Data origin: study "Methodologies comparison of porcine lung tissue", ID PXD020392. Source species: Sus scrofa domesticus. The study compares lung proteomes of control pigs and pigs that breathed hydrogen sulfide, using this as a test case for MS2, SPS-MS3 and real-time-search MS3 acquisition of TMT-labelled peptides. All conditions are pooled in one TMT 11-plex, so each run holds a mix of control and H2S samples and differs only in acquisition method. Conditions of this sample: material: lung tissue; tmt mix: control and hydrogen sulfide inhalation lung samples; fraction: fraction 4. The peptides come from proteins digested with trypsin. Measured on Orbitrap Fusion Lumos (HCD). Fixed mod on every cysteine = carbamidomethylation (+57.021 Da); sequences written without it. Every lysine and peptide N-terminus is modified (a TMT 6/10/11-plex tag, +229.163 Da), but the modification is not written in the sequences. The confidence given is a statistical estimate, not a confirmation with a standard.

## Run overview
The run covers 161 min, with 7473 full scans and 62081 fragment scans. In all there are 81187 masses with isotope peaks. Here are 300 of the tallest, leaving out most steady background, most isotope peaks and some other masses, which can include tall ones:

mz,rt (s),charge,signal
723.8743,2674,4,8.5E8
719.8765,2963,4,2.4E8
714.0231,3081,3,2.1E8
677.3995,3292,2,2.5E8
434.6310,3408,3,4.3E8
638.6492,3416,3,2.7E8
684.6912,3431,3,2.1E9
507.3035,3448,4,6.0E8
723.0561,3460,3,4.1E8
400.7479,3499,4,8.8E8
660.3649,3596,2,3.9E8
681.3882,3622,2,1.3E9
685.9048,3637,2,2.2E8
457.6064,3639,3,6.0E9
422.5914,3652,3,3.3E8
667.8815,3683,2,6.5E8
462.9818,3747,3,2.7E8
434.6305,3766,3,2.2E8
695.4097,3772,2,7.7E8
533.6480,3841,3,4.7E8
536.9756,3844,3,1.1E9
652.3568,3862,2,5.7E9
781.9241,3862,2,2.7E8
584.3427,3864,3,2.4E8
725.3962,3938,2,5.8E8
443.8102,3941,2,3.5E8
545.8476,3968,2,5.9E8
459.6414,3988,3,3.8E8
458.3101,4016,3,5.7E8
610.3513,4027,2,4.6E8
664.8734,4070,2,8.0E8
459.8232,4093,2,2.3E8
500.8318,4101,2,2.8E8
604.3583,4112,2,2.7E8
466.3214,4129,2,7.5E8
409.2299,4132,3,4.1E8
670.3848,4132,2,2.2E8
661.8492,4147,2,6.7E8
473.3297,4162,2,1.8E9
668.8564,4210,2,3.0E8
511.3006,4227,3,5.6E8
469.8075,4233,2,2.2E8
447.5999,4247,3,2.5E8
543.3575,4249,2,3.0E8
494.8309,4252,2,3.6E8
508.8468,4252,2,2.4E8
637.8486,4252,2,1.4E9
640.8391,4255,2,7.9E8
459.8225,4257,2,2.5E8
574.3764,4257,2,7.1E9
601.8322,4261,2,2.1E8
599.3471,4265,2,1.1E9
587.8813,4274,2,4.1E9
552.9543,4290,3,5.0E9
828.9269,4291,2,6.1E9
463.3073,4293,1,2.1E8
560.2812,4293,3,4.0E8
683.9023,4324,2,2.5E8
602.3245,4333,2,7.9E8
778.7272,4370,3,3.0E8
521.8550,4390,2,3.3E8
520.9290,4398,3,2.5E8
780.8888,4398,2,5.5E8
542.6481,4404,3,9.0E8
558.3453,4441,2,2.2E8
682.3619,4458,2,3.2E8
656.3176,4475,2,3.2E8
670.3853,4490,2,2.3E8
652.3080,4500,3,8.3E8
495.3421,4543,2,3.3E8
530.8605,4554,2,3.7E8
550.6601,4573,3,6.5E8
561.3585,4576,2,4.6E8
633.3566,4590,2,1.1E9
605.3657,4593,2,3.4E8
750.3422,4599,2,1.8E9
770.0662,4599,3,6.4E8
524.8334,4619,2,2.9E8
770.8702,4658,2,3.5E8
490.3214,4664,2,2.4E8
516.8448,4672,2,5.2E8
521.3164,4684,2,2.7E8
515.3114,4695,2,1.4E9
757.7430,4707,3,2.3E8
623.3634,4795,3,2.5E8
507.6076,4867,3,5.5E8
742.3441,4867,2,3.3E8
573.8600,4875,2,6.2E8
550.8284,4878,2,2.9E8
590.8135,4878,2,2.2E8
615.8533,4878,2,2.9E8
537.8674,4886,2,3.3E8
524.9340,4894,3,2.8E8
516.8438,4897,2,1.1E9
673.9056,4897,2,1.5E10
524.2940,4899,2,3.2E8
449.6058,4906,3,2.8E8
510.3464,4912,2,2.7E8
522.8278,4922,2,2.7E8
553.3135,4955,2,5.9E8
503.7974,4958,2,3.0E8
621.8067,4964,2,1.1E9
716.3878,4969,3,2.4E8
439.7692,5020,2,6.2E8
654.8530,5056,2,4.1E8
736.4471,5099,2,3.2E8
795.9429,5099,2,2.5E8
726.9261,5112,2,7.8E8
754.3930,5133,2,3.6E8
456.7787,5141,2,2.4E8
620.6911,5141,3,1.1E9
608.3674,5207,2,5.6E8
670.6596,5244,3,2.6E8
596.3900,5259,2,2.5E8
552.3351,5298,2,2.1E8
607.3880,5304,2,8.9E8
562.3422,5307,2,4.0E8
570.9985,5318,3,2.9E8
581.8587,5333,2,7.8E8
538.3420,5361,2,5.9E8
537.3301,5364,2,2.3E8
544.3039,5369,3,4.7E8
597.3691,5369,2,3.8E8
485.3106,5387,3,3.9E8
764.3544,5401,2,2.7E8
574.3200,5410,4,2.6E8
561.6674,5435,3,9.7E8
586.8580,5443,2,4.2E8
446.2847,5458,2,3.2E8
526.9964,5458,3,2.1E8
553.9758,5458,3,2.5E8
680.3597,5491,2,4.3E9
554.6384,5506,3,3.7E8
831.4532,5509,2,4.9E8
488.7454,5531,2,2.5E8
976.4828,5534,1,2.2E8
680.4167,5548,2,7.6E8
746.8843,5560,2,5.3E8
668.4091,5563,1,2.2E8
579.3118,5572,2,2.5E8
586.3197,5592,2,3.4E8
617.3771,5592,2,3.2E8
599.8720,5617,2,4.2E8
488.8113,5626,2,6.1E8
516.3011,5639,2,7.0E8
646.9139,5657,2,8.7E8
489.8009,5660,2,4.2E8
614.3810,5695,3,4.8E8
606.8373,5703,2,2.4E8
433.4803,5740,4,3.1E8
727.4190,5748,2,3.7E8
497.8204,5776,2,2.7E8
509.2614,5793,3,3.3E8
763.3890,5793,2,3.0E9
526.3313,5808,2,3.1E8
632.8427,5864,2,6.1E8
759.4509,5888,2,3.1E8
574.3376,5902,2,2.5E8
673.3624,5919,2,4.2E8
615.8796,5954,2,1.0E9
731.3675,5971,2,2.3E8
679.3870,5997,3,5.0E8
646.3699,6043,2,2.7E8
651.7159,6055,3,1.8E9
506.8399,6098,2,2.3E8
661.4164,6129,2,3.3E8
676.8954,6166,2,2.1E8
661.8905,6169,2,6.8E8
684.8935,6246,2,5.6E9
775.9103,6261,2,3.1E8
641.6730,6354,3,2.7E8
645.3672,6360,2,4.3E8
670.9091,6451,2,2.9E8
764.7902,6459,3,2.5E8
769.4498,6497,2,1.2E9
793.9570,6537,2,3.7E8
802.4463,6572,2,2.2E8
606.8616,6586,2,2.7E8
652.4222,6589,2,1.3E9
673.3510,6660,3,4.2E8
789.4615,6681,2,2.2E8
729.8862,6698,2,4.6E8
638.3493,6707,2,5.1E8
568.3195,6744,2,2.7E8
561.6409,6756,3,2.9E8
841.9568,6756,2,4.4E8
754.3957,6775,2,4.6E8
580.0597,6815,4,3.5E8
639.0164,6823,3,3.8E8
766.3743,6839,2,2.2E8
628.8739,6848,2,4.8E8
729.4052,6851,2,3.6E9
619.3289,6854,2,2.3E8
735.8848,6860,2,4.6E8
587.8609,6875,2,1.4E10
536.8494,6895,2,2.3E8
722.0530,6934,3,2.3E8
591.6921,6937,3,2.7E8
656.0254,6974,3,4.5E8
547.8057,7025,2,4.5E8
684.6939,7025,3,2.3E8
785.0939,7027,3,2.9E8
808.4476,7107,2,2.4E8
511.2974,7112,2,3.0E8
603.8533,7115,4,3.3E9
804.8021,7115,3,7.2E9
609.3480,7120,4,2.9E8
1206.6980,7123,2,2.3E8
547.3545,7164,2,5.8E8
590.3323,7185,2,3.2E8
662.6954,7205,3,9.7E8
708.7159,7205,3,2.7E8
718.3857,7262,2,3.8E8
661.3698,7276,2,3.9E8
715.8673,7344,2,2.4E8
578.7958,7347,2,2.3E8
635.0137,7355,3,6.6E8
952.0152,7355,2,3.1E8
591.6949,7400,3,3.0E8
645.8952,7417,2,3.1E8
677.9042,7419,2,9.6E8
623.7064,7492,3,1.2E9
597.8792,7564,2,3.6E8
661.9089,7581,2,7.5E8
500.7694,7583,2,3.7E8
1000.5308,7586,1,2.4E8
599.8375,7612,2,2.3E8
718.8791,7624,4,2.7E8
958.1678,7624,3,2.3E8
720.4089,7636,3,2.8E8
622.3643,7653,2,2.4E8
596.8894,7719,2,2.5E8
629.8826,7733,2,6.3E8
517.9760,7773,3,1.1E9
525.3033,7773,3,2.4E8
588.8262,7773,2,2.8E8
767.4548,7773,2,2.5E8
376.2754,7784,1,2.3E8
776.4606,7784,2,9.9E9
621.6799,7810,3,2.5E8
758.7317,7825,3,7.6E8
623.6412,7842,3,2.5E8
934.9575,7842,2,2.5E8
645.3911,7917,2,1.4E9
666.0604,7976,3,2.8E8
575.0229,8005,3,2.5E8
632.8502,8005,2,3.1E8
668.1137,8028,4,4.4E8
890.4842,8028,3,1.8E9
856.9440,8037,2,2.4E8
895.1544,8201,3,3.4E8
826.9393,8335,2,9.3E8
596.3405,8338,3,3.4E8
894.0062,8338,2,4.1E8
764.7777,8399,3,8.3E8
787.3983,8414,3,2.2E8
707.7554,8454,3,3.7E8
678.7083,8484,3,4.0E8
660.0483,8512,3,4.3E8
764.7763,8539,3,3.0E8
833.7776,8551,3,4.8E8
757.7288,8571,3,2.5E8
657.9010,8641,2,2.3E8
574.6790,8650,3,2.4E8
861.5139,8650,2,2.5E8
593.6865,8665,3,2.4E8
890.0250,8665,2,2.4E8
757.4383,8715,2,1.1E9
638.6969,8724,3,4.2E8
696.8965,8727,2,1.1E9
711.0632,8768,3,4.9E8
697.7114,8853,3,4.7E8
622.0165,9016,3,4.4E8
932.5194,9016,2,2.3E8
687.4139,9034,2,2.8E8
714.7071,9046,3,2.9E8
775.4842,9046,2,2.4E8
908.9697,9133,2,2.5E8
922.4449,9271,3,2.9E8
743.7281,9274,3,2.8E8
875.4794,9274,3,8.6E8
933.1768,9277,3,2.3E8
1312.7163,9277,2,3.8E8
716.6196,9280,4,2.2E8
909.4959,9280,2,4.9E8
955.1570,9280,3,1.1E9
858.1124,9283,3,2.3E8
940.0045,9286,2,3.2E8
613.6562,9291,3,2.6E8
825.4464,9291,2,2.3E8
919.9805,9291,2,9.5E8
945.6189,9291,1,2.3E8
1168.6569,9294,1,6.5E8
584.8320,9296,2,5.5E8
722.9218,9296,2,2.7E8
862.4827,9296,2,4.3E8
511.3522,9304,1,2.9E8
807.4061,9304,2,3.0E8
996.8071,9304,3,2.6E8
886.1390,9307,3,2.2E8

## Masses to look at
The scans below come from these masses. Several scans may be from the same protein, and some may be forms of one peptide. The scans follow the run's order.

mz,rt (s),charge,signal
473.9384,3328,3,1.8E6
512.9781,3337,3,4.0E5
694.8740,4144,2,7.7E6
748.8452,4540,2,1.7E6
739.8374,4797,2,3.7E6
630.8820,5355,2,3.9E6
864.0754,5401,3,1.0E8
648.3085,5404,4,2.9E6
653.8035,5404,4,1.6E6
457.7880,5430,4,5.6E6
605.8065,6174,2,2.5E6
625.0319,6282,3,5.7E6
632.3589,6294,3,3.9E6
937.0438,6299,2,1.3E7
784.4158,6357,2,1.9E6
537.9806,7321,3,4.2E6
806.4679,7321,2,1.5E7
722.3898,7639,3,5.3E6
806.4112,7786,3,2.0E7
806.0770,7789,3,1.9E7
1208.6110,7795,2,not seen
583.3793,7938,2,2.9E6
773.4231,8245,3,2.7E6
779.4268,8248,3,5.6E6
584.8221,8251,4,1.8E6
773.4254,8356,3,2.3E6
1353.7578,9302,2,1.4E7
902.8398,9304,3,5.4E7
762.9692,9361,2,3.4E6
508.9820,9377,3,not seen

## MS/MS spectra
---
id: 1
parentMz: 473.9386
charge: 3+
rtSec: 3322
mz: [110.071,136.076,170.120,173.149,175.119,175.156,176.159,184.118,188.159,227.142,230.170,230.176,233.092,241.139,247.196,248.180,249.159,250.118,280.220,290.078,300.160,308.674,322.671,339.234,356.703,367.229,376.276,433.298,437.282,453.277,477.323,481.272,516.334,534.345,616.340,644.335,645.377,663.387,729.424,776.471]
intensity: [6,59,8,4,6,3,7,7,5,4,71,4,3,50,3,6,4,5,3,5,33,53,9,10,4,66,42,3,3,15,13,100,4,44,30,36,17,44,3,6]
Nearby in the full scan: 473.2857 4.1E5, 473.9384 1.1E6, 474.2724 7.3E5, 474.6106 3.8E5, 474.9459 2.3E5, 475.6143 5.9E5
Annotation:
* 376.276 = y1
* 477.323 = y2
* 534.345 = y3
* 663.387 = y4
* 776.471 = y5
* 367.229 = b1
* 184.118 = b1++
* 481.272 = b2
* 241.139 = b2++
* 644.335 = b3
* 322.671 = b3++
* 516.334 = y3-H2O
* 645.377 = y4-H2O
* 339.234 = a1
* 453.277 = a2
* 616.340 = a3
* 110.071 = imm H
* 136.076 = imm Y
* 230.170 = whole tag
Shortlist: {"HNYIEGTK": "99%"}
Protein: Cytosolic non-specific dipeptidase (CNDP2, F1SNL7)

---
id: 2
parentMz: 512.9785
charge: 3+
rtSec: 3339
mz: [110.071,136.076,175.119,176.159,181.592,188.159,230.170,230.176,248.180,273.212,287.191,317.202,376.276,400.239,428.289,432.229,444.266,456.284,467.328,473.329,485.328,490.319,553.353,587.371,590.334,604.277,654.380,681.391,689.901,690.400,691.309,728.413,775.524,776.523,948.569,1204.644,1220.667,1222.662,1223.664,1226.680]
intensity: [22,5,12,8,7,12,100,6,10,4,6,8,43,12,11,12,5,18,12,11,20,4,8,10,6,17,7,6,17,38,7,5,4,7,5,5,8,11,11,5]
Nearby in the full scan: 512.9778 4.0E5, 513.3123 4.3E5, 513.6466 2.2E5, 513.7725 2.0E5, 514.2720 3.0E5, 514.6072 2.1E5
Annotation:
* 376.276 = y1
* 467.328 = y4++
* 553.353 = y6++
* 317.202 = b1
* 432.229 = b2
* 604.277 = b4
* 691.309 = b5
* 230.170 = whole tag
Shortlist: {"SDGDSIKK": "99%"}
Protein: Cleavage and polyadenylation specificity factor subunit 2 (CPSF2, A0A8D0K4Y0)

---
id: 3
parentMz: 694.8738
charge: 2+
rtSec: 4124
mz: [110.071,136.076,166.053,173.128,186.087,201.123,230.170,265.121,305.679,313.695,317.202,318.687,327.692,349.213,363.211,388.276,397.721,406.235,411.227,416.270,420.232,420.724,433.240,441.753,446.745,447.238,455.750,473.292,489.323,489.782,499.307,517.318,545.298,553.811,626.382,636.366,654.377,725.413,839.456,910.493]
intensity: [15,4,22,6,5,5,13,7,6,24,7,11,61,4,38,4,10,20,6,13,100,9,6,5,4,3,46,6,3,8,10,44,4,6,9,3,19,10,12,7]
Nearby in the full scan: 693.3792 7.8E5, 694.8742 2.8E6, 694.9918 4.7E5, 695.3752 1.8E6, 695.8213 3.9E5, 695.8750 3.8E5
Annotation:
* 166.053 = y1
* 265.121 = y2
* 317.202 = b1
* 416.270 = b2
* 517.318 = b3
* 654.377 = b4
* 725.413 = b5
* 363.211 = b5++
* 839.456 = b6
* 420.232 = b6++
* 910.493 = b7
* 455.750 = b7++
* 201.123 = y2-CH4SO
* 499.307 = b3-H2O
* 636.366 = b4-H2O
* 411.227 = b6-H2O++
* 446.745 = b7-H2O++
* 447.238 = b7-NH3++
* 553.811 = b9-H2O++
* 388.276 = a2
* 489.323 = a3
* 626.382 = a4
* 186.087 = internal AN
* 110.071 = imm H
* 230.170 = whole tag
Shortlist: {"SVTHANALTVM(ox)": "99%"}
Protein: Anion exchange protein (SLC4A1, A0A8D1EPB8)

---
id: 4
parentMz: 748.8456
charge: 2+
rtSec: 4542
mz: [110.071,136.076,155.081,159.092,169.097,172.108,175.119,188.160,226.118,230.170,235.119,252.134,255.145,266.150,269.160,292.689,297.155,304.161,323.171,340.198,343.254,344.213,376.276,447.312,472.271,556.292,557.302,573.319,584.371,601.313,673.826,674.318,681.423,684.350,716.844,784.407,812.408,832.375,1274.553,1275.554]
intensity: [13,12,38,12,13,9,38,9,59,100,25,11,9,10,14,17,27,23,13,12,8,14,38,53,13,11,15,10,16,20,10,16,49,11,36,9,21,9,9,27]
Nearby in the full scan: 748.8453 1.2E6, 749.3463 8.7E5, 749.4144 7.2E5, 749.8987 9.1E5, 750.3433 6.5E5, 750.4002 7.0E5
Annotation:
* 175.119 = y1
* 304.161 = y2
* 344.213 = b1
* 472.271 = b2
* 601.313 = b3
* 832.375 = y6-CH4SO
* 684.350 = b4-CH4SO
* 812.408 = b5-CH4SO
* 573.319 = a3
* 716.844 = precursor-CH4SO++
* 159.092 = imm W
* 230.170 = whole tag
Shortlist: {"NQEM(ox)QWMER": "80%", "NQEMQWM(ox)ER": "20%"}
The doubt is over which residue is modified.
Protein: Anion exchange protein (SLC4A1, A0A8D1EPB8)

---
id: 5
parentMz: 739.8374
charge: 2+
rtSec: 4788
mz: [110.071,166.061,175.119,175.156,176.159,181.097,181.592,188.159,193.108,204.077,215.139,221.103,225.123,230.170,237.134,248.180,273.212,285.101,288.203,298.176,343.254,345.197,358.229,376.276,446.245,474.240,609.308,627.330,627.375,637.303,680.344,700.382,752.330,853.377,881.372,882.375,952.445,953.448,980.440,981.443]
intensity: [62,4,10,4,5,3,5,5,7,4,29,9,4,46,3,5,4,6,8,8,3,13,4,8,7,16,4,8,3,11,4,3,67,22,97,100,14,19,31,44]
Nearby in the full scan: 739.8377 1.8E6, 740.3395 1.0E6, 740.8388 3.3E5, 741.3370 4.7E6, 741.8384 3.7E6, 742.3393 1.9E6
Annotation:
* 215.139 = y2
* 345.197 = b1
* 474.240 = b2
* 637.303 = b3
* 752.330 = b4
* 881.372 = b5
* 980.440 = b6
* 298.176 = y3-CH4SO
* 446.245 = a2
* 609.308 = a3
* 853.377 = a5
* 952.445 = a6
* 237.134 = internal VH
* 285.101 = internal HM(ox)
* 110.071 = imm H
* 230.170 = whole tag
* 882.375 = b5 isotope
Shortlist: {"DEYDEVHM(ox)PV": "99%"}
Protein: Anion exchange protein (SLC4A1, A0A8D1EPB8)

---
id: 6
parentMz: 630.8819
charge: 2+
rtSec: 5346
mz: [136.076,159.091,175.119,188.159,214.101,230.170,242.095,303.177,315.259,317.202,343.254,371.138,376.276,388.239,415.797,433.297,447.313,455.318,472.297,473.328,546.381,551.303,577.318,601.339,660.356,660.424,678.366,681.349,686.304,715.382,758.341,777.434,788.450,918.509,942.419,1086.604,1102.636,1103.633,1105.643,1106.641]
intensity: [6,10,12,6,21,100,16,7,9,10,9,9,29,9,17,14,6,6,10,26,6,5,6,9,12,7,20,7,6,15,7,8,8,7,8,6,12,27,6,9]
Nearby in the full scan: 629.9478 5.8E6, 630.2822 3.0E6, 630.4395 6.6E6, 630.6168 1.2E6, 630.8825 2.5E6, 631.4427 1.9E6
Annotation:
* 376.276 = y1
* 433.297 = y2
* 546.381 = y3
* 660.424 = y4
* 918.509 = y6
* 343.254 = b1
* 472.297 = b2
* 601.339 = b3
* 715.382 = b4
* 315.259 = a1
* 230.170 = whole tag
Shortlist: {"LEENLGK": "55%", "LEENIGK": "45%"}
The I/L forms fit the peaks equally well.
Protein: Anion exchange protein (SLC4A1, A0A8D1EPB8)

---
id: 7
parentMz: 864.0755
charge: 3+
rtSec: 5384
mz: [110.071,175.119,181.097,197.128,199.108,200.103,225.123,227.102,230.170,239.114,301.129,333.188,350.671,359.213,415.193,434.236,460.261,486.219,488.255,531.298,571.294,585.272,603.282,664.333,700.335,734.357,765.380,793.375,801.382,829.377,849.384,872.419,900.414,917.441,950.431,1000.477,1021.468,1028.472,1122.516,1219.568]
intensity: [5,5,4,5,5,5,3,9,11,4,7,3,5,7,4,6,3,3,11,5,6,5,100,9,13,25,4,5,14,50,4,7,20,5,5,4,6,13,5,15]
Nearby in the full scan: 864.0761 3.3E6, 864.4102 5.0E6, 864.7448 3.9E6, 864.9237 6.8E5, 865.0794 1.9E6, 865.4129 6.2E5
Annotation:
* 175.119 = y1
* 333.188 = y3
* 434.236 = y4
* 571.294 = y5
* 734.357 = y6
* 849.384 = y7
* 950.431 = y8
* 1021.468 = y9
* 1122.516 = y10
* 1219.568 = y11
* 359.213 = b1
* 488.255 = b2
* 603.282 = b3
* 700.335 = b4
* 829.377 = b5
* 900.414 = b6
* 1028.472 = b7
* 872.419 = y16-H2O++
* 585.272 = b3-H2O
* 460.261 = a2
* 801.382 = a5
* 1000.477 = a7
* 181.097 = internal PT-H2O
* 199.108 = internal PT
* 200.103 = internal AQ
* 227.102 = internal PE
* 239.114 = internal HT
* 301.129 = internal YH
* 486.219 = internal PTATD
* 110.071 = imm H
* 230.170 = whole tag
Shortlist: {"EEDPEAQLTEPTATDYHTASR": "99%"}
Protein: Anion exchange protein (SLC4A1, A0A8D1EPB8)

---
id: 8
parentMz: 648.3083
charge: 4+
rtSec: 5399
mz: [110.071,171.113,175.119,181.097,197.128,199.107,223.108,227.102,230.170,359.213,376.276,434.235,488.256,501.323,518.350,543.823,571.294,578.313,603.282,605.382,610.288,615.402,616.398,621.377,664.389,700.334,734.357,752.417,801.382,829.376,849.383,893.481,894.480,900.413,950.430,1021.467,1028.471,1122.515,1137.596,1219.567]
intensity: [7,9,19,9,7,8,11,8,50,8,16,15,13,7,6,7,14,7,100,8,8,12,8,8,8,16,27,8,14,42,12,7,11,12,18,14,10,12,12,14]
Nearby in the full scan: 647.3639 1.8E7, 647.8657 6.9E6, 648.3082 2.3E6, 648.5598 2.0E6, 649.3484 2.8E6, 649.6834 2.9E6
Same neutral mass as scan 7, in a different charge state and at about the same time. The peaks in common include that scan's y4, y5, y6, y7, y8, y9, y10 and y11.
Annotation:
* 175.119 = y1
* 434.235 = y4
* 571.294 = y5
* 734.357 = y6
* 849.383 = y7
* 950.430 = y8
* 1021.467 = y9
* 1122.515 = y10
* 1219.567 = y11
* 610.288 = y11++
* 359.213 = b1
* 488.256 = b2
* 603.282 = b3
* 700.334 = b4
* 829.376 = b5
* 900.413 = b6
* 1028.471 = b7
* 801.382 = a5
* 171.113 = internal PT-CO
* 181.097 = internal PT-H2O
* 199.107 = internal PT
* 227.102 = internal PE
* 110.071 = imm H
* 230.170 = whole tag
Shortlist: {"EEDPEAQLTEPTATDYHTASR": "99%"}
Protein: Anion exchange protein (SLC4A1, A0A8D1EPB8)

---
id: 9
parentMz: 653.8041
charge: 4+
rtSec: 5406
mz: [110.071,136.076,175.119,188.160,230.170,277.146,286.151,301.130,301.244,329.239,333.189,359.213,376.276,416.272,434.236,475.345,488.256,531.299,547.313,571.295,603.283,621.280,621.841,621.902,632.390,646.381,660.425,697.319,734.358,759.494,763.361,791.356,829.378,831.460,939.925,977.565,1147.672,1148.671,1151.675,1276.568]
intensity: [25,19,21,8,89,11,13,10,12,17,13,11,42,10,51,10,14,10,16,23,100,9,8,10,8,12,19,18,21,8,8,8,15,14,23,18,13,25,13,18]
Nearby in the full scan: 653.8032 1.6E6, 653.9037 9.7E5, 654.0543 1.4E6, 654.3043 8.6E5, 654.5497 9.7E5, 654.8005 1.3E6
Annotation:
* 175.119 = y1
* 333.189 = y3
* 434.236 = y4
* 571.295 = y5
* 286.151 = y5++
* 734.358 = y6
* 359.213 = b1
* 488.256 = b2
* 603.283 = b3
* 829.378 = b5
* 277.146 = y5-H2O++
* 301.130 = internal YH
* 110.071 = imm H
* 136.076 = imm Y
* 230.170 = whole tag
Shortlist: {"EEDPEAQLTEPTATDYHTASR with a sodium ion in place of a proton (+21.982 Da) (unlocalised)": "40%"}
Protein: Anion exchange protein (SLC4A1, A0A8D1EPB8), if the peptide is right

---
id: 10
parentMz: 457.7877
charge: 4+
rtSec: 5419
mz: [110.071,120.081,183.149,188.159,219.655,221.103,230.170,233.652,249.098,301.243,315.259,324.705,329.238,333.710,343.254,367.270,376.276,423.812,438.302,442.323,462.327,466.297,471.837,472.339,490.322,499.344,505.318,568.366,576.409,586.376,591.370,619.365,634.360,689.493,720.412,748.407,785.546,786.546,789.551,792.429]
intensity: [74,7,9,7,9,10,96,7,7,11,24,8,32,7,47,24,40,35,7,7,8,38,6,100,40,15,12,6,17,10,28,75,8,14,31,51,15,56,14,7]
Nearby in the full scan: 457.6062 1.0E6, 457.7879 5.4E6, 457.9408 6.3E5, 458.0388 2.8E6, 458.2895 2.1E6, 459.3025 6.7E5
Annotation:
* 376.276 = y1
* 367.270 = y2++
* 423.812 = y3++
* 472.339 = y4++
* 343.254 = b1
* 490.322 = b2
* 619.365 = b3
* 748.407 = b4
* 315.259 = a1
* 462.327 = a2
* 591.370 = a3
* 720.412 = a4
* 110.071 = imm H
* 120.081 = imm F
* 230.170 = whole tag
Shortlist: {"IFEEHPLKK": "99%"}
Protein: Anion exchange protein (SLC4A1, A0A8D1EPB8)

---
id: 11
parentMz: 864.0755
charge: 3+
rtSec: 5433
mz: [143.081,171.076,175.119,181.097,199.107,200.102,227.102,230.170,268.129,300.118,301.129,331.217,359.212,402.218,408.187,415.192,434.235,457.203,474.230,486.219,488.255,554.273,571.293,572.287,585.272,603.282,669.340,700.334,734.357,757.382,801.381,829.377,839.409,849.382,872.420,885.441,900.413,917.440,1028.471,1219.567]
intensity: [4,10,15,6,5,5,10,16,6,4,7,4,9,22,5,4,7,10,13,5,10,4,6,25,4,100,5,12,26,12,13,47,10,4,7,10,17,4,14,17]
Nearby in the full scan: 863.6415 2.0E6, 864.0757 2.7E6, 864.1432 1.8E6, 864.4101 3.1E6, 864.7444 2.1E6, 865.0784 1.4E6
The same precursor as scan 7. The peaks in common include scan 7's b6, b7, y1, y4, y5, y6, y7 and y11.
Annotation:
* 175.119 = y1
* 434.235 = y4
* 571.293 = y5
* 734.357 = y6
* 849.382 = y7
* 1219.567 = y11
* 359.212 = b1
* 488.255 = b2
* 603.282 = b3
* 700.334 = b4
* 829.377 = b5
* 900.413 = b6
* 1028.471 = b7
* 872.420 = y16-H2O++
* 585.272 = b3-H2O
* 331.217 = a1
* 801.381 = a5
* 181.097 = internal PT-H2O
* 199.107 = internal PT
* 200.102 = internal AQ
* 227.102 = internal PE
* 301.129 = internal YH
* 486.219 = internal PTATD
* 230.170 = whole tag
Shortlist: {"EEDPEAQLTEPTATDYHTASR": "99%"}
Protein: Anion exchange protein (SLC4A1, A0A8D1EPB8)

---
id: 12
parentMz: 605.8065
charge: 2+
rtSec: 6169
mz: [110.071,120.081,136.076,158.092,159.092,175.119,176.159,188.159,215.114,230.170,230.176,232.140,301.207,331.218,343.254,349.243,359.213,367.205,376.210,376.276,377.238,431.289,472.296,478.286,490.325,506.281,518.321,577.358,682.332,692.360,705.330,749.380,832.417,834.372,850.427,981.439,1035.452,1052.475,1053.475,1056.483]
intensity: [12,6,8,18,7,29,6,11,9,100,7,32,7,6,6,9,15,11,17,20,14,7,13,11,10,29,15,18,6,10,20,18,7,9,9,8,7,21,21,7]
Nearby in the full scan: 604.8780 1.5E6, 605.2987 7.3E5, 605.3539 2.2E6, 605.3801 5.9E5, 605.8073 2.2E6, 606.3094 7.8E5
Annotation:
* 175.119 = y1
* 232.140 = y2
* 705.330 = y6
* 834.372 = y7
* 377.238 = b1
* 506.281 = b2
* 692.360 = b3
* 749.380 = b4
* 850.427 = b5
* 158.092 = y1-NH3
* 215.114 = y2-NH3
* 832.417 = b5-H2O
* 349.243 = a1
* 478.286 = a2
* 120.081 = imm F
* 159.092 = imm W
* 230.170 = whole tag
Shortlist: {"FEWGTEGR": "99%"}
Protein: DH domain-containing protein (ARHGEF15, A0A8D0Y7X3)

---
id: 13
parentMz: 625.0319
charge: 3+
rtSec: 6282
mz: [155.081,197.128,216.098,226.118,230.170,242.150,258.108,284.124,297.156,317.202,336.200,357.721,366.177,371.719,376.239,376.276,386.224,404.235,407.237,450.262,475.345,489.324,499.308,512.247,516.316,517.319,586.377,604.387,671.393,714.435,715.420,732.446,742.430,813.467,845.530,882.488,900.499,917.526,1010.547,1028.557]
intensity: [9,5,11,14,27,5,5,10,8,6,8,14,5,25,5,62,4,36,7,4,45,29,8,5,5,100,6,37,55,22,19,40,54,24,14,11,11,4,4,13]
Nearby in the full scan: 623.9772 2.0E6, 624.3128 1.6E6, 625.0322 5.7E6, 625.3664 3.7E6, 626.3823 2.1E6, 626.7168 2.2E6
Annotation:
* 376.276 = y1
* 475.345 = y2
* 604.387 = y3
* 732.446 = y4
* 845.530 = y5
* 317.202 = b1
* 404.235 = b2
* 517.319 = b3
* 671.393 = b5
* 742.430 = b6
* 813.467 = b7
* 900.499 = b8
* 1028.557 = b9
* 586.377 = y3-H2O
* 714.435 = y4-H2O
* 715.420 = y4-NH3
* 357.721 = y4-H2O++
* 386.224 = b2-H2O
* 499.308 = b3-H2O
* 882.488 = b8-H2O
* 1010.547 = b9-H2O
* 376.239 = a2
* 489.324 = a3
* 155.081 = internal PG
* 216.098 = internal SQ
* 226.118 = internal PGA
* 242.150 = internal QI
* 258.108 = internal QE
* 297.156 = internal PGAA
* 512.247 = internal PGAASQ
* 230.170 = whole tag
Shortlist: {"SSIPGAASQIQEVK": "99%"}
Protein: Anion exchange protein (SLC4A1, A0A8D1EPB8)

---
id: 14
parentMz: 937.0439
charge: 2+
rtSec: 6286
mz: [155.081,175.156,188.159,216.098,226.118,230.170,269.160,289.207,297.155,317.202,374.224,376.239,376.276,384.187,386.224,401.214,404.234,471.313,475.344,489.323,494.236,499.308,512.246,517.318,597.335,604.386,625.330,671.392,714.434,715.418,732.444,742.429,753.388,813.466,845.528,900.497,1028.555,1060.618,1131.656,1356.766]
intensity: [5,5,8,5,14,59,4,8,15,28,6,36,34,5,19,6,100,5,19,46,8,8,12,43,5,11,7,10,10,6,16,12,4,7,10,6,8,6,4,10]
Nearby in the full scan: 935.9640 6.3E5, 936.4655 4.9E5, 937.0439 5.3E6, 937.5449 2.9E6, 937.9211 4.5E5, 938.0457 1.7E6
The same neutral mass as scan 13, in a different charge state and at about the same time. Recurring here: scan 13's b7, b8, b9, y1, y2, y3, y4 and y5.
Annotation:
* 376.276 = y1
* 475.344 = y2
* 604.386 = y3
* 732.444 = y4
* 845.528 = y5
* 1060.618 = y7
* 1131.656 = y8
* 1356.766 = y11
* 317.202 = b1
* 404.234 = b2
* 517.318 = b3
* 671.392 = b5
* 742.429 = b6
* 813.466 = b7
* 900.497 = b8
* 1028.555 = b9
* 714.434 = y4-H2O
* 715.418 = y4-NH3
* 386.224 = b2-H2O
* 499.308 = b3-H2O
* 289.207 = a1
* 376.239 = a2
* 489.323 = a3
* 155.081 = internal PG
* 216.098 = internal SQ
* 226.118 = internal PGA
* 297.155 = internal PGAA
* 384.187 = internal PGAAS
* 512.246 = internal PGAASQ
* 230.170 = whole tag
Shortlist: {"SSIPGAASQIQEVK": "99%"}
Protein: Anion exchange protein (SLC4A1, A0A8D1EPB8)

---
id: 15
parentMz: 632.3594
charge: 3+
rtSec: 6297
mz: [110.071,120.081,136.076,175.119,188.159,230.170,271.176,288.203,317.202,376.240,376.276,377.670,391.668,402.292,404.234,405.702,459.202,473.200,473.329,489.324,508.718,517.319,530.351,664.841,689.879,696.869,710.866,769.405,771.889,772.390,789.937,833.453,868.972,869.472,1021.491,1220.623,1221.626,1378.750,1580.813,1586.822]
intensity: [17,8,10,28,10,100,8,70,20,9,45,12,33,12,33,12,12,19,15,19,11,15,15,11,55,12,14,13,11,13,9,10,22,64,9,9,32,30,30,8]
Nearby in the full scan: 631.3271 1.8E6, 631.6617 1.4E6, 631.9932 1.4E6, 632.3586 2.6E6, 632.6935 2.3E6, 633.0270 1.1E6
Annotation: none
Shortlist: no reliable match

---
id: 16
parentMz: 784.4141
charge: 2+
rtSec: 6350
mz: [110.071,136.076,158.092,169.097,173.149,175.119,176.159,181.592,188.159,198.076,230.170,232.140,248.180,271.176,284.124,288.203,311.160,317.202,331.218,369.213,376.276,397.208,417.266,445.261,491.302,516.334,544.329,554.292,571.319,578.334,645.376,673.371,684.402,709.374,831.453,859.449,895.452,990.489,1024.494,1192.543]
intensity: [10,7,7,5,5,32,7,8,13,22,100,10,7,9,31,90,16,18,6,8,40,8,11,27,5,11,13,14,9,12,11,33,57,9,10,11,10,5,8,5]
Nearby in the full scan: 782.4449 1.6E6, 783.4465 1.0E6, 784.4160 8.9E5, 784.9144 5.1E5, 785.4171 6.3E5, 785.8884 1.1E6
Annotation:
* 376.276 = y1
* 491.302 = y2
* 578.334 = y3
* 709.374 = y4
* 895.452 = y5
* 1024.494 = y6
* 317.202 = b1
* 445.261 = b2
* 544.329 = b3
* 673.371 = b4
* 859.449 = b5
* 990.489 = b6
* 1192.543 = b8
* 417.266 = a2
* 516.334 = a3
* 645.376 = a4
* 831.453 = a5
* 230.170 = whole tag
Shortlist: {"SQVEWMSDK": "99%"}
Protein: Cleavage and polyadenylation specificity factor subunit 2 (CPSF2, A0A8D0K4Y0)

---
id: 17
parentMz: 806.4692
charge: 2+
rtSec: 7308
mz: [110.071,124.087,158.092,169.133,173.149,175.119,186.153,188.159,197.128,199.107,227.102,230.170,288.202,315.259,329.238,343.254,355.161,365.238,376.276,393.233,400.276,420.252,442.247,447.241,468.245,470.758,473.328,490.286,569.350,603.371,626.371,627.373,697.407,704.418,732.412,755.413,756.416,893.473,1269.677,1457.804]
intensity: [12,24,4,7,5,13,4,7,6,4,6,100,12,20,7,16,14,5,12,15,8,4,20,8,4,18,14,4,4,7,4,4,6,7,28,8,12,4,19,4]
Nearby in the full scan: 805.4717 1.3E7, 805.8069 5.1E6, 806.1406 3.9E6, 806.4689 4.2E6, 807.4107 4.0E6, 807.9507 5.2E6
Annotation:
* 175.119 = y1
* 288.202 = y2
* 1269.677 = y11
* 343.254 = b1
* 569.350 = b3
* 697.407 = b4
* 158.092 = y1-NH3
* 315.259 = a1
* 230.170 = whole tag
Shortlist: {"LPEQLQTGVELR": "90%"}
Protein: Anion exchange protein (SLC4A1, A0A8D1EPB8)

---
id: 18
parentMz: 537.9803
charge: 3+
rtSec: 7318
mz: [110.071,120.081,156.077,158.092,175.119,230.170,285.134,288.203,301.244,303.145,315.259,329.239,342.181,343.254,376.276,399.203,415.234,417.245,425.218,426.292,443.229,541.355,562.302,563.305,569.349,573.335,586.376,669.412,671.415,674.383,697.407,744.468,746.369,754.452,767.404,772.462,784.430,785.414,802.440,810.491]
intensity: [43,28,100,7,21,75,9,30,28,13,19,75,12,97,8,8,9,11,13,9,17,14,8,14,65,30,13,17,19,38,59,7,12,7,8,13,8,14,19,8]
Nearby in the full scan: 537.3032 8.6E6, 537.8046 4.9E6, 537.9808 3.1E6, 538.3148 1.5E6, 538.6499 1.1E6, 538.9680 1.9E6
Same neutral mass as scan 17, in a different charge state and at about the same time. Recurring here: scan 17's b1, b3, b4, y1 and y2.
Annotation:
* 175.119 = y1
* 288.203 = y2
* 417.245 = y3
* 573.335 = y5
* 674.383 = y6
* 802.440 = y7
* 343.254 = b1
* 569.349 = b3
* 697.407 = b4
* 810.491 = b5
* 158.092 = y1-NH3
* 784.430 = y7-H2O
* 785.414 = y7-NH3
* 315.259 = a1
* 541.355 = a3
* 669.412 = a4
* 230.170 = whole tag
Shortlist: {"LPEQLQTGVELR": "99%"}
Protein: Anion exchange protein (SLC4A1, A0A8D1EPB8)

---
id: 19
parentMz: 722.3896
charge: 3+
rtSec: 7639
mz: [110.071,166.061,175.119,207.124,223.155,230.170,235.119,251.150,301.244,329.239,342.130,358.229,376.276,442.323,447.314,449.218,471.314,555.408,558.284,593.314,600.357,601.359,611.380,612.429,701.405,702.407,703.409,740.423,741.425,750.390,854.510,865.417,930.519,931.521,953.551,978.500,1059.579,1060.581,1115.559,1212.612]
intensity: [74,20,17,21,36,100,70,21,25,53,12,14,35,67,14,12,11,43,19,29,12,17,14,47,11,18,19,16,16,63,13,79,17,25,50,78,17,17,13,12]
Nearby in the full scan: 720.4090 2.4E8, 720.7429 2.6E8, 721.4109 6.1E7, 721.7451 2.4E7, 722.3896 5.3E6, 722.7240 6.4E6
Annotation:
* 175.119 = y1
* 750.390 = y6
* 865.417 = y7
* 978.500 = y8
* 1115.559 = y9
* 558.284 = y9++
* 1212.612 = y10
* 329.239 = b1
* 442.323 = b2
* 555.408 = b3
* 612.429 = b4
* 953.551 = b7
* 301.244 = a1
* 207.124 = internal PH-CO
* 223.155 = internal HI-CO
* 235.119 = internal PH
* 251.150 = internal HI
* 342.130 = internal PED
* 110.071 = imm H
* 230.170 = whole tag
Shortlist: {"VLLGPEDPHIDYNQLGR": "99%"}
Protein: Anion exchange protein (SLC4A1, A0A8D1EPB8)

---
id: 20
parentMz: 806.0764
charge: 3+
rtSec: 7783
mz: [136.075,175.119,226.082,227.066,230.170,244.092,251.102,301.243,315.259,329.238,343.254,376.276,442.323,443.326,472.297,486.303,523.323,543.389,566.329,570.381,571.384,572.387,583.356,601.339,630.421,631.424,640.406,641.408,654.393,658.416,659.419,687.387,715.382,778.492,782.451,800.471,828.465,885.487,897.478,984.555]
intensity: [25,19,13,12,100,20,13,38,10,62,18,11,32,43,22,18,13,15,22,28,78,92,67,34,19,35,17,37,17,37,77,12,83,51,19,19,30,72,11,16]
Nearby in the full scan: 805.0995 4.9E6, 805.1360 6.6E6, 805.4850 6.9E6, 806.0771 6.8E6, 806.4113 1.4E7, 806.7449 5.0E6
Annotation:
* 175.119 = y1
* 486.303 = y4
* 583.356 = y5
* 654.393 = y6
* 782.451 = y7
* 897.478 = y8
* 343.254 = b1
* 472.297 = b2
* 601.339 = b3
* 715.382 = b4
* 828.465 = b5
* 885.487 = b6
* 984.555 = b7
* 566.329 = y5-NH3
* 315.259 = a1
* 687.387 = a4
* 800.471 = a5
* 136.075 = imm Y
* 230.170 = whole tag
Shortlist: {"LEENLGVQDYEDQAPPTIR": "99%"}
Protein: Anion exchange protein (SLC4A1, A0A8D1EPB8)

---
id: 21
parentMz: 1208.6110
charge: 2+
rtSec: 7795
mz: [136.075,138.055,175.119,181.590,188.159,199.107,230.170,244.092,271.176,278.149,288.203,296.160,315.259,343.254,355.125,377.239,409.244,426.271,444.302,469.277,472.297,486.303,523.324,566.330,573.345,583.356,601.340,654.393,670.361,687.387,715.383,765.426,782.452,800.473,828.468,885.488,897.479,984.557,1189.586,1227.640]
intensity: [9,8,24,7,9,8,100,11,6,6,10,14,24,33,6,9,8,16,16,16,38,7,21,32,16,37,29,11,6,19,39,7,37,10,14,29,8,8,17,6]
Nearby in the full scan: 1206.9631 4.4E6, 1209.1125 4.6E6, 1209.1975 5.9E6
Same neutral mass as scan 20, in a different charge state and at about the same time. Recurring here: scan 20's b6, b7, y1, y4, y5, y6, y7 and y8.
Annotation:
* 175.119 = y1
* 288.203 = y2
* 486.303 = y4
* 583.356 = y5
* 654.393 = y6
* 782.452 = y7
* 897.479 = y8
* 1189.586 = y10
* 343.254 = b1
* 472.297 = b2
* 601.340 = b3
* 715.383 = b4
* 828.468 = b5
* 885.488 = b6
* 984.557 = b7
* 1227.640 = b9
* 271.176 = y2-NH3
* 469.277 = y4-NH3
* 566.330 = y5-NH3
* 765.426 = y7-NH3
* 315.259 = a1
* 444.302 = a2
* 573.345 = a3
* 687.387 = a4
* 800.473 = a5
* 199.107 = internal PT
* 244.092 = internal EN
* 278.149 = internal PPT-H2O
* 296.160 = internal PPT
* 409.244 = internal PPTI
* 136.075 = imm Y
* 230.170 = whole tag
Shortlist: {"LEENLGVQDYEDQAPPTIR": "99%"}
Protein: Anion exchange protein (SLC4A1, A0A8D1EPB8)

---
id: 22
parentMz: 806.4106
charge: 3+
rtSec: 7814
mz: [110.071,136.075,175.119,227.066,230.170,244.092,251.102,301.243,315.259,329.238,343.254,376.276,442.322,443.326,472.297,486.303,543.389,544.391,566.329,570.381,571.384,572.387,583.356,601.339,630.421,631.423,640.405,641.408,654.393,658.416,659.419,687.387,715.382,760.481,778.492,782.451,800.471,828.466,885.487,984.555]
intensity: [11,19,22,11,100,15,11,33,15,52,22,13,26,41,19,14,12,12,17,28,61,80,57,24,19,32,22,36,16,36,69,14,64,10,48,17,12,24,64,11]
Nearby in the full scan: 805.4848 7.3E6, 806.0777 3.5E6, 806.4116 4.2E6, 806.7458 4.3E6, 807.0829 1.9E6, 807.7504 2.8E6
Annotation:
* 175.119 = y1
* 486.303 = y4
* 583.356 = y5
* 654.393 = y6
* 782.451 = y7
* 343.254 = b1
* 472.297 = b2
* 601.339 = b3
* 715.382 = b4
* 828.466 = b5
* 885.487 = b6
* 984.555 = b7
* 566.329 = y5-NH3
* 315.259 = a1
* 687.387 = a4
* 800.471 = a5
* 136.075 = imm Y
* 230.170 = whole tag
Shortlist: {"LEENLGVQDYEDQAPPTIR isolated at M+1": "98%"}
Protein: Anion exchange protein (SLC4A1, A0A8D1EPB8)

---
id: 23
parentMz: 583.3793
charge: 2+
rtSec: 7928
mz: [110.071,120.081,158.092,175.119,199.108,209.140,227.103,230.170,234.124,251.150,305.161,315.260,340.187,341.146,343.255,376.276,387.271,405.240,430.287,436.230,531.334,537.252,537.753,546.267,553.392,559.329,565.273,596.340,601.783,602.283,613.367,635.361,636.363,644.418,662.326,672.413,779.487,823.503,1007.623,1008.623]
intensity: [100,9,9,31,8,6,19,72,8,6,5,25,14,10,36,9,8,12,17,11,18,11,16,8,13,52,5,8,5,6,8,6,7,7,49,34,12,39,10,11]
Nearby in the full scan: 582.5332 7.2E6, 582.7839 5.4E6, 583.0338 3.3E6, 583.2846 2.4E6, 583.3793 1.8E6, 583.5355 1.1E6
Annotation:
* 175.119 = y1
* 387.271 = y3
* 613.367 = y5
* 823.503 = y7
* 343.255 = b1
* 553.392 = b3
* 779.487 = b5
* 158.092 = y1-NH3
* 596.340 = y5-NH3
* 315.260 = a1
* 340.187 = internal LPE
* 230.170 = whole tag
Shortlist: {"LPLPELVR": "98%"}
Protein: Ubiquitin carboxyl-terminal hydrolase 5 (USP5, A0A8D0WW96)

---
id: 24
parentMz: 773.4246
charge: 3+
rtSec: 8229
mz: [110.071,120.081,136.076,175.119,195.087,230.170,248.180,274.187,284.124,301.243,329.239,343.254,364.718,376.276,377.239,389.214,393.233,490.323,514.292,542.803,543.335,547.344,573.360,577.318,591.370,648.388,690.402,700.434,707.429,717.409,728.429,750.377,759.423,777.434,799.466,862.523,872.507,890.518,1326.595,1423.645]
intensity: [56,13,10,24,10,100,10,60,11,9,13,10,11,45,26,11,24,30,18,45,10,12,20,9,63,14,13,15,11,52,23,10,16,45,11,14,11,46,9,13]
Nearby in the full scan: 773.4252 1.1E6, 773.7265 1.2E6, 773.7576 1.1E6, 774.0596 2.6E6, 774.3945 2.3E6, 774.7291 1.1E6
Annotation:
* 376.276 = y1
* 591.370 = y4
* 648.388 = y5
* 717.409 = y6
* 393.233 = b1
* 577.318 = b3
* 690.402 = b4
* 777.434 = b5
* 890.518 = b6
* 514.292 = b7++
* 542.803 = b8++
* 573.360 = y4-H2O
* 759.423 = b5-H2O
* 872.507 = b6-H2O
* 862.523 = a6
* 195.087 = internal HG
* 110.071 = imm H
* 120.081 = imm F
* 136.076 = imm Y
* 230.170 = whole tag
Shortlist: {"YPSLSLHGIEGAFS(-h2o)GSGAK": "85%"}
Protein: Cytosolic non-specific dipeptidase (CNDP2, F1SNL7)

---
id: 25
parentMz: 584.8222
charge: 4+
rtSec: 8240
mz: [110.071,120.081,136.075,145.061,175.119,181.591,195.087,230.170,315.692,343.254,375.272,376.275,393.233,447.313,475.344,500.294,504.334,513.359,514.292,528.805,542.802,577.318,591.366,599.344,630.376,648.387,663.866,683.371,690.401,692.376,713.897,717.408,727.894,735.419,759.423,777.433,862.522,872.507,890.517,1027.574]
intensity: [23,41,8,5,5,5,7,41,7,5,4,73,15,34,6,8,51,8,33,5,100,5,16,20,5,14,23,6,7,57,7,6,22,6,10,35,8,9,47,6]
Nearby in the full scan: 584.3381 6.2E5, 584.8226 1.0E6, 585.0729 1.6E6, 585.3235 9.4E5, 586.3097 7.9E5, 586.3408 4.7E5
Compared with scan 24, this peptide measures about 18.01 Da heavier. The peaks in common include scan 24's b4, b5, b6, b7++, b8++, y1, y4 and y5. Shifted by that mass: scan 24's y6 to 735.419.
Annotation:
* 376.275 = y1
* 447.313 = y2
* 504.334 = y3
* 591.366 = y4
* 648.387 = y5
* 735.419 = y6
* 393.233 = b1
* 577.318 = b3
* 690.401 = b4
* 777.433 = b5
* 890.517 = b6
* 1027.574 = b7
* 514.292 = b7++
* 542.802 = b8++
* 599.344 = b9++
* 663.866 = b10++
* 692.376 = b11++
* 727.894 = b12++
* 630.376 = y5-H2O
* 315.692 = y5-H2O++
* 717.408 = y6-H2O
* 759.423 = b5-H2O
* 872.507 = b6-H2O
* 683.371 = b11-H2O++
* 862.522 = a6
* 145.061 = internal SG
* 195.087 = internal HG
* 110.071 = imm H
* 120.081 = imm F
* 136.075 = imm Y
* 230.170 = whole tag
Shortlist: {"YPSLSLHGIEGAFSGSGAK": "99%"}
Protein: Cytosolic non-specific dipeptidase (CNDP2, F1SNL7)

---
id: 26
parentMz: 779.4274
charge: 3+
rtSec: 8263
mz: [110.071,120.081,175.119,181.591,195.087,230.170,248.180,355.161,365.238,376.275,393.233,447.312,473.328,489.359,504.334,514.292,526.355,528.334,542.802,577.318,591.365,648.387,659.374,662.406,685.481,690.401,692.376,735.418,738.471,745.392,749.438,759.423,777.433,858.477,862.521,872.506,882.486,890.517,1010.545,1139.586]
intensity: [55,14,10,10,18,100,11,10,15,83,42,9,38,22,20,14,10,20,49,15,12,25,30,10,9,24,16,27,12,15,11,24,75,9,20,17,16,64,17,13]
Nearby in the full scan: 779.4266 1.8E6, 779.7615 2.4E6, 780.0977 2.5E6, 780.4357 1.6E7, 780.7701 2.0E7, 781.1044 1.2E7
The same neutral mass as scan 25, at another charge and at about the same time. Recurring here: that scan's b8++, b11++, y1, y2, y3, y4, y5 and y6.
Annotation:
* 376.275 = y1
* 447.312 = y2
* 504.334 = y3
* 591.365 = y4
* 648.387 = y5
* 735.418 = y6
* 882.486 = y7
* 1010.545 = y9
* 1139.586 = y10
* 393.233 = b1
* 577.318 = b3
* 690.401 = b4
* 777.433 = b5
* 890.517 = b6
* 514.292 = b7++
* 542.802 = b8++
* 692.376 = b11++
* 759.423 = b5-H2O
* 872.506 = b6-H2O
* 365.238 = a1
* 662.406 = a4
* 749.438 = a5
* 862.521 = a6
* 195.087 = internal HG
* 110.071 = imm H
* 120.081 = imm F
* 230.170 = whole tag
Shortlist: {"YPSLSLHGIEGAFSGSGAK": "99%"}
Protein: Cytosolic non-specific dipeptidase (CNDP2, F1SNL7)

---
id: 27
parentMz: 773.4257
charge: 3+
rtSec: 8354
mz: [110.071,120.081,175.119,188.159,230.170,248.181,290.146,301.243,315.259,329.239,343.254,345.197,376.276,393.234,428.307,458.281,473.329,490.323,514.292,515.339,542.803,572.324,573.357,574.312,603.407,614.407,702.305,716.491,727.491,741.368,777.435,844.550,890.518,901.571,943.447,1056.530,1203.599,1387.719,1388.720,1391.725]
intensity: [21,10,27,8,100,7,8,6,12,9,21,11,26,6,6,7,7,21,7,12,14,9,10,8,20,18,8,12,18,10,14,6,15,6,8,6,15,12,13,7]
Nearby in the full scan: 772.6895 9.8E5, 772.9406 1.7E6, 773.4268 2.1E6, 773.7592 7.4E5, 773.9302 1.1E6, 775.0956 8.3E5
Annotation:
* 376.276 = y1
* 573.357 = y4
* 393.234 = b1
* 777.435 = b5
* 890.518 = b6
* 514.292 = b7++
* 542.803 = b8++
* 110.071 = imm H
* 120.081 = imm F
* 230.170 = whole tag
Shortlist: {"YPSLSLHGIEGAFSGS(-h2o)GAK": "35%"}
Protein: Cytosolic non-specific dipeptidase (CNDP2, F1SNL7), if the peptide is right

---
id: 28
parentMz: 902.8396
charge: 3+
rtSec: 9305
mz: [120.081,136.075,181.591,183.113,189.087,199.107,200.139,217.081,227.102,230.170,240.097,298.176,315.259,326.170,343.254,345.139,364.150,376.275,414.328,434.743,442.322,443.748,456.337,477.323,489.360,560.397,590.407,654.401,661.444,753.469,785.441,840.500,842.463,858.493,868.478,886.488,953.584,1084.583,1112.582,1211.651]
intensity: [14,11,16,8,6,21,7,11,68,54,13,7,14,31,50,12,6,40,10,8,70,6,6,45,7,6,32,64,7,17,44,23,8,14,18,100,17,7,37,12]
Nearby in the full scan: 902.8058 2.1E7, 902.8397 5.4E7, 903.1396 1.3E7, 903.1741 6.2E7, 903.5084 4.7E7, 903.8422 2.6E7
Annotation:
* 376.275 = y1
* 477.323 = y2
* 590.407 = y3
* 753.469 = y4
* 840.500 = y5
* 953.584 = y6
* 343.254 = b1
* 442.322 = b2
* 654.401 = b4
* 785.441 = b5
* 886.488 = b6
* 1112.582 = b8
* 1211.651 = b9
* 868.478 = b6-H2O
* 315.259 = a1
* 414.328 = a2
* 858.493 = a6
* 1084.583 = a8
* 189.087 = internal SE-CO
* 199.107 = internal TP
* 217.081 = internal SE
* 227.102 = internal PE
* 326.170 = internal PEV
* 345.139 = internal SEQ
* 136.075 = imm Y
* 230.170 = whole tag
Shortlist: {"LVPDMTPEVVSEQVISYLTK": "99%"}
Protein: Cytosolic non-specific dipeptidase (CNDP2, F1SNL7)

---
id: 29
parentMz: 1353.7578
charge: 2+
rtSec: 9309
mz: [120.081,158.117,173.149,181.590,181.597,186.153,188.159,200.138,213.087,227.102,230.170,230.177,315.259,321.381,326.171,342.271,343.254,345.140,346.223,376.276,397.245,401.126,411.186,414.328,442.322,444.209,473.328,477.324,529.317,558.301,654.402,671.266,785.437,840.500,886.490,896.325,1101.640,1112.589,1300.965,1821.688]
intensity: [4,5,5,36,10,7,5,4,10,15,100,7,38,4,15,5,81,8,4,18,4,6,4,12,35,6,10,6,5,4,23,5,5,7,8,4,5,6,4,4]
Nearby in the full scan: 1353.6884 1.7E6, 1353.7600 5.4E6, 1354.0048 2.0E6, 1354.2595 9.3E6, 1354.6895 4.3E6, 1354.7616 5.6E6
Same neutral mass as scan 28, at another charge and at about the same time. Recurring here: scan 28's b2, b4, b5, b6, b8, y1, y2 and y5.
Annotation:
* 376.276 = y1
* 477.324 = y2
* 840.500 = y5
* 343.254 = b1
* 442.322 = b2
* 654.402 = b4
* 785.437 = b5
* 886.490 = b6
* 1112.589 = b8
* 315.259 = a1
* 414.328 = a2
* 213.087 = internal PD
* 227.102 = internal PE
* 326.171 = internal PEV
* 345.140 = internal SEQ
* 444.209 = internal VSEQ
* 671.266 = internal PDMTPE
* 230.170 = whole tag
Shortlist: {"LVPDMTPEVVSEQVISYLTK": "90%"}
Protein: Cytosolic non-specific dipeptidase (CNDP2, F1SNL7)

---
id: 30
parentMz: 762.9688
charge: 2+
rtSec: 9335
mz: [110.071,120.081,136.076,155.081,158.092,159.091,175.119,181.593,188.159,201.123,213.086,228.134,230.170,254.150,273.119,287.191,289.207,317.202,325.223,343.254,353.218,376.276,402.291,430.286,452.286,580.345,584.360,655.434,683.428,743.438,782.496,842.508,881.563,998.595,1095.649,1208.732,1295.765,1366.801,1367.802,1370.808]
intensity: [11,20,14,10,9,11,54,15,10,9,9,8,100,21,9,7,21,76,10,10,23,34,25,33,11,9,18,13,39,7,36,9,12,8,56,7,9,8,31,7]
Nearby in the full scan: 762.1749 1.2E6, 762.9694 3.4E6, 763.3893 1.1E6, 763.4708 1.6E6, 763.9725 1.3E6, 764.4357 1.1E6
Annotation:
* 175.119 = y1
* 743.438 = y6
* 842.508 = y7
* 998.595 = y9
* 1095.649 = y10
* 1208.732 = y11
* 317.202 = b1
* 430.286 = b2
* 584.360 = b4
* 683.428 = b5
* 782.496 = b6
* 881.563 = b7
* 158.092 = y1-NH3
* 273.119 = y2-NH3
* 289.207 = a1
* 402.291 = a2
* 655.434 = a5
* 155.081 = internal PG
* 228.134 = internal VQ
* 254.150 = internal PGV
* 353.218 = internal PGVV
* 452.286 = internal PGVVV
* 580.345 = internal PGVVVQ
* 230.170 = whole tag
Shortlist: {"SLPGVVVQLLDR": "99%"}
Protein: Anion exchange protein (SLC4A1, A0A8D1EPB8)

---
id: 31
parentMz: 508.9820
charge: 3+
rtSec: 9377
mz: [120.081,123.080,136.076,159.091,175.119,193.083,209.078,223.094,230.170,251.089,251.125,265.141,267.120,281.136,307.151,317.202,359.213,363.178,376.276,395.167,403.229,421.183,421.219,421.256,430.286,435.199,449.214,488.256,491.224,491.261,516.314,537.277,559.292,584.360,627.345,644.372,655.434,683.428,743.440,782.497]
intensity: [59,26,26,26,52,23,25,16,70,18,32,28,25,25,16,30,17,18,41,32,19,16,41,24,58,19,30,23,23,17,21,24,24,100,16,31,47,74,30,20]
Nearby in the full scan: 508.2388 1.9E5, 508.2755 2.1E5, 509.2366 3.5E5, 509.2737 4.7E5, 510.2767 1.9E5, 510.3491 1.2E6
Same neutral mass as scan 30, in a different charge state. Shared peaks include that scan's b1, b2, b4, b5, b6, y1 and y6.
Annotation:
* 175.119 = y1
* 403.229 = y3
* 516.314 = y4
* 644.372 = y5
* 743.440 = y6
* 317.202 = b1
* 430.286 = b2
* 584.360 = b4
* 683.428 = b5
* 782.497 = b6
* 627.345 = y5-NH3
* 655.434 = a5
* 230.170 = whole tag
Shortlist: {"SLPGVVVQLLDR": "99%"}
Protein: Anion exchange protein (SLC4A1, A0A8D1EPB8)

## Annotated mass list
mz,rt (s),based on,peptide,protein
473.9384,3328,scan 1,HNYIEGTK,CNDP2
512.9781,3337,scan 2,SDGDSIKK,CPSF2
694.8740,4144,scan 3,SVTHANALTVM(ox),SLC4A1
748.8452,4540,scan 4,NQEM(ox)QWMER (site uncertain),SLC4A1
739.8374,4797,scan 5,DEYDEVHM(ox)PV,SLC4A1
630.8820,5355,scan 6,LEENLGK (I or L uncertain),SLC4A1
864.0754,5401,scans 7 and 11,EEDPEAQLTEPTATDYHTASR,SLC4A1
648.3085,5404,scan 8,EEDPEAQLTEPTATDYHTASR,SLC4A1
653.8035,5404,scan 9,"EEDPEAQLTEPTATDYHTASR, carrying a sodium ion in place of a proton (+21.982 Da) at an undetermined site (only a guess)","SLC4A1, if the peptide is right"
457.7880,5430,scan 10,IFEEHPLKK,SLC4A1
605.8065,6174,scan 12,FEWGTEGR,ARHGEF15
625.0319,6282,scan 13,SSIPGAASQIQEVK,SLC4A1
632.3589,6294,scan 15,unknown,-
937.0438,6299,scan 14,SSIPGAASQIQEVK,SLC4A1
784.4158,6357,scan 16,SQVEWMSDK,CPSF2
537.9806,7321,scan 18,LPEQLQTGVELR,SLC4A1
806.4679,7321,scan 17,LPEQLQTGVELR,SLC4A1
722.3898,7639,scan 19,VLLGPEDPHIDYNQLGR,SLC4A1
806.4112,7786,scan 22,LEENLGVQDYEDQAPPTIR isolated at M+1,SLC4A1
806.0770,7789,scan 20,LEENLGVQDYEDQAPPTIR,SLC4A1
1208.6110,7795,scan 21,LEENLGVQDYEDQAPPTIR,SLC4A1
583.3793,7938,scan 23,LPLPELVR,USP5
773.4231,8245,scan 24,YPSLSLHGIEGAFS(-h2o)GSGAK,CNDP2
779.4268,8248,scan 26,YPSLSLHGIEGAFSGSGAK,CNDP2
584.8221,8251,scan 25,YPSLSLHGIEGAFSGSGAK,CNDP2
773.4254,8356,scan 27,YPSLSLHGIEGAFSGS(-h2o)GAK (only a guess),"CNDP2, if the peptide is right"
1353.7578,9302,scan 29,LVPDMTPEVVSEQVISYLTK,CNDP2
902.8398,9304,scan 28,LVPDMTPEVVSEQVISYLTK,CNDP2
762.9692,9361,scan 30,SLPGVVVQLLDR,SLC4A1
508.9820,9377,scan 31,SLPGVVVQLLDR,SLC4A1

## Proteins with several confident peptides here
- Scans 1, 24, 25, 26, 28 and 29: 3 peptides of Cytosolic non-specific dipeptidase (CNDP2, F1SNL7). These scans cover residues 311-329, 344-363 and 454-461 of its 475 residues. Scan 27 may belong here too.
- Scans 2 and 16: 2 peptides of Cleavage and polyadenylation specificity factor subunit 2 (CPSF2, A0A8D0K4Y0). These scans cover residues 282-290 and 544-551 of its 782 residues.
- Scans 3, 4, 5, 6, 7, 8, 10, 11, 13, 14, 17, 18, 19, 20, 21, 22, 30 and 31: 11 peptides of Anion exchange protein (SLC4A1, A0A8D1EPB8). These scans cover residues 11-50, 57-68, 76-84, 90-96, 133-144, 283-299, 562-570, 743-753, 756-769 and 915-924 of its 924 residues. Scan 9 may belong here too.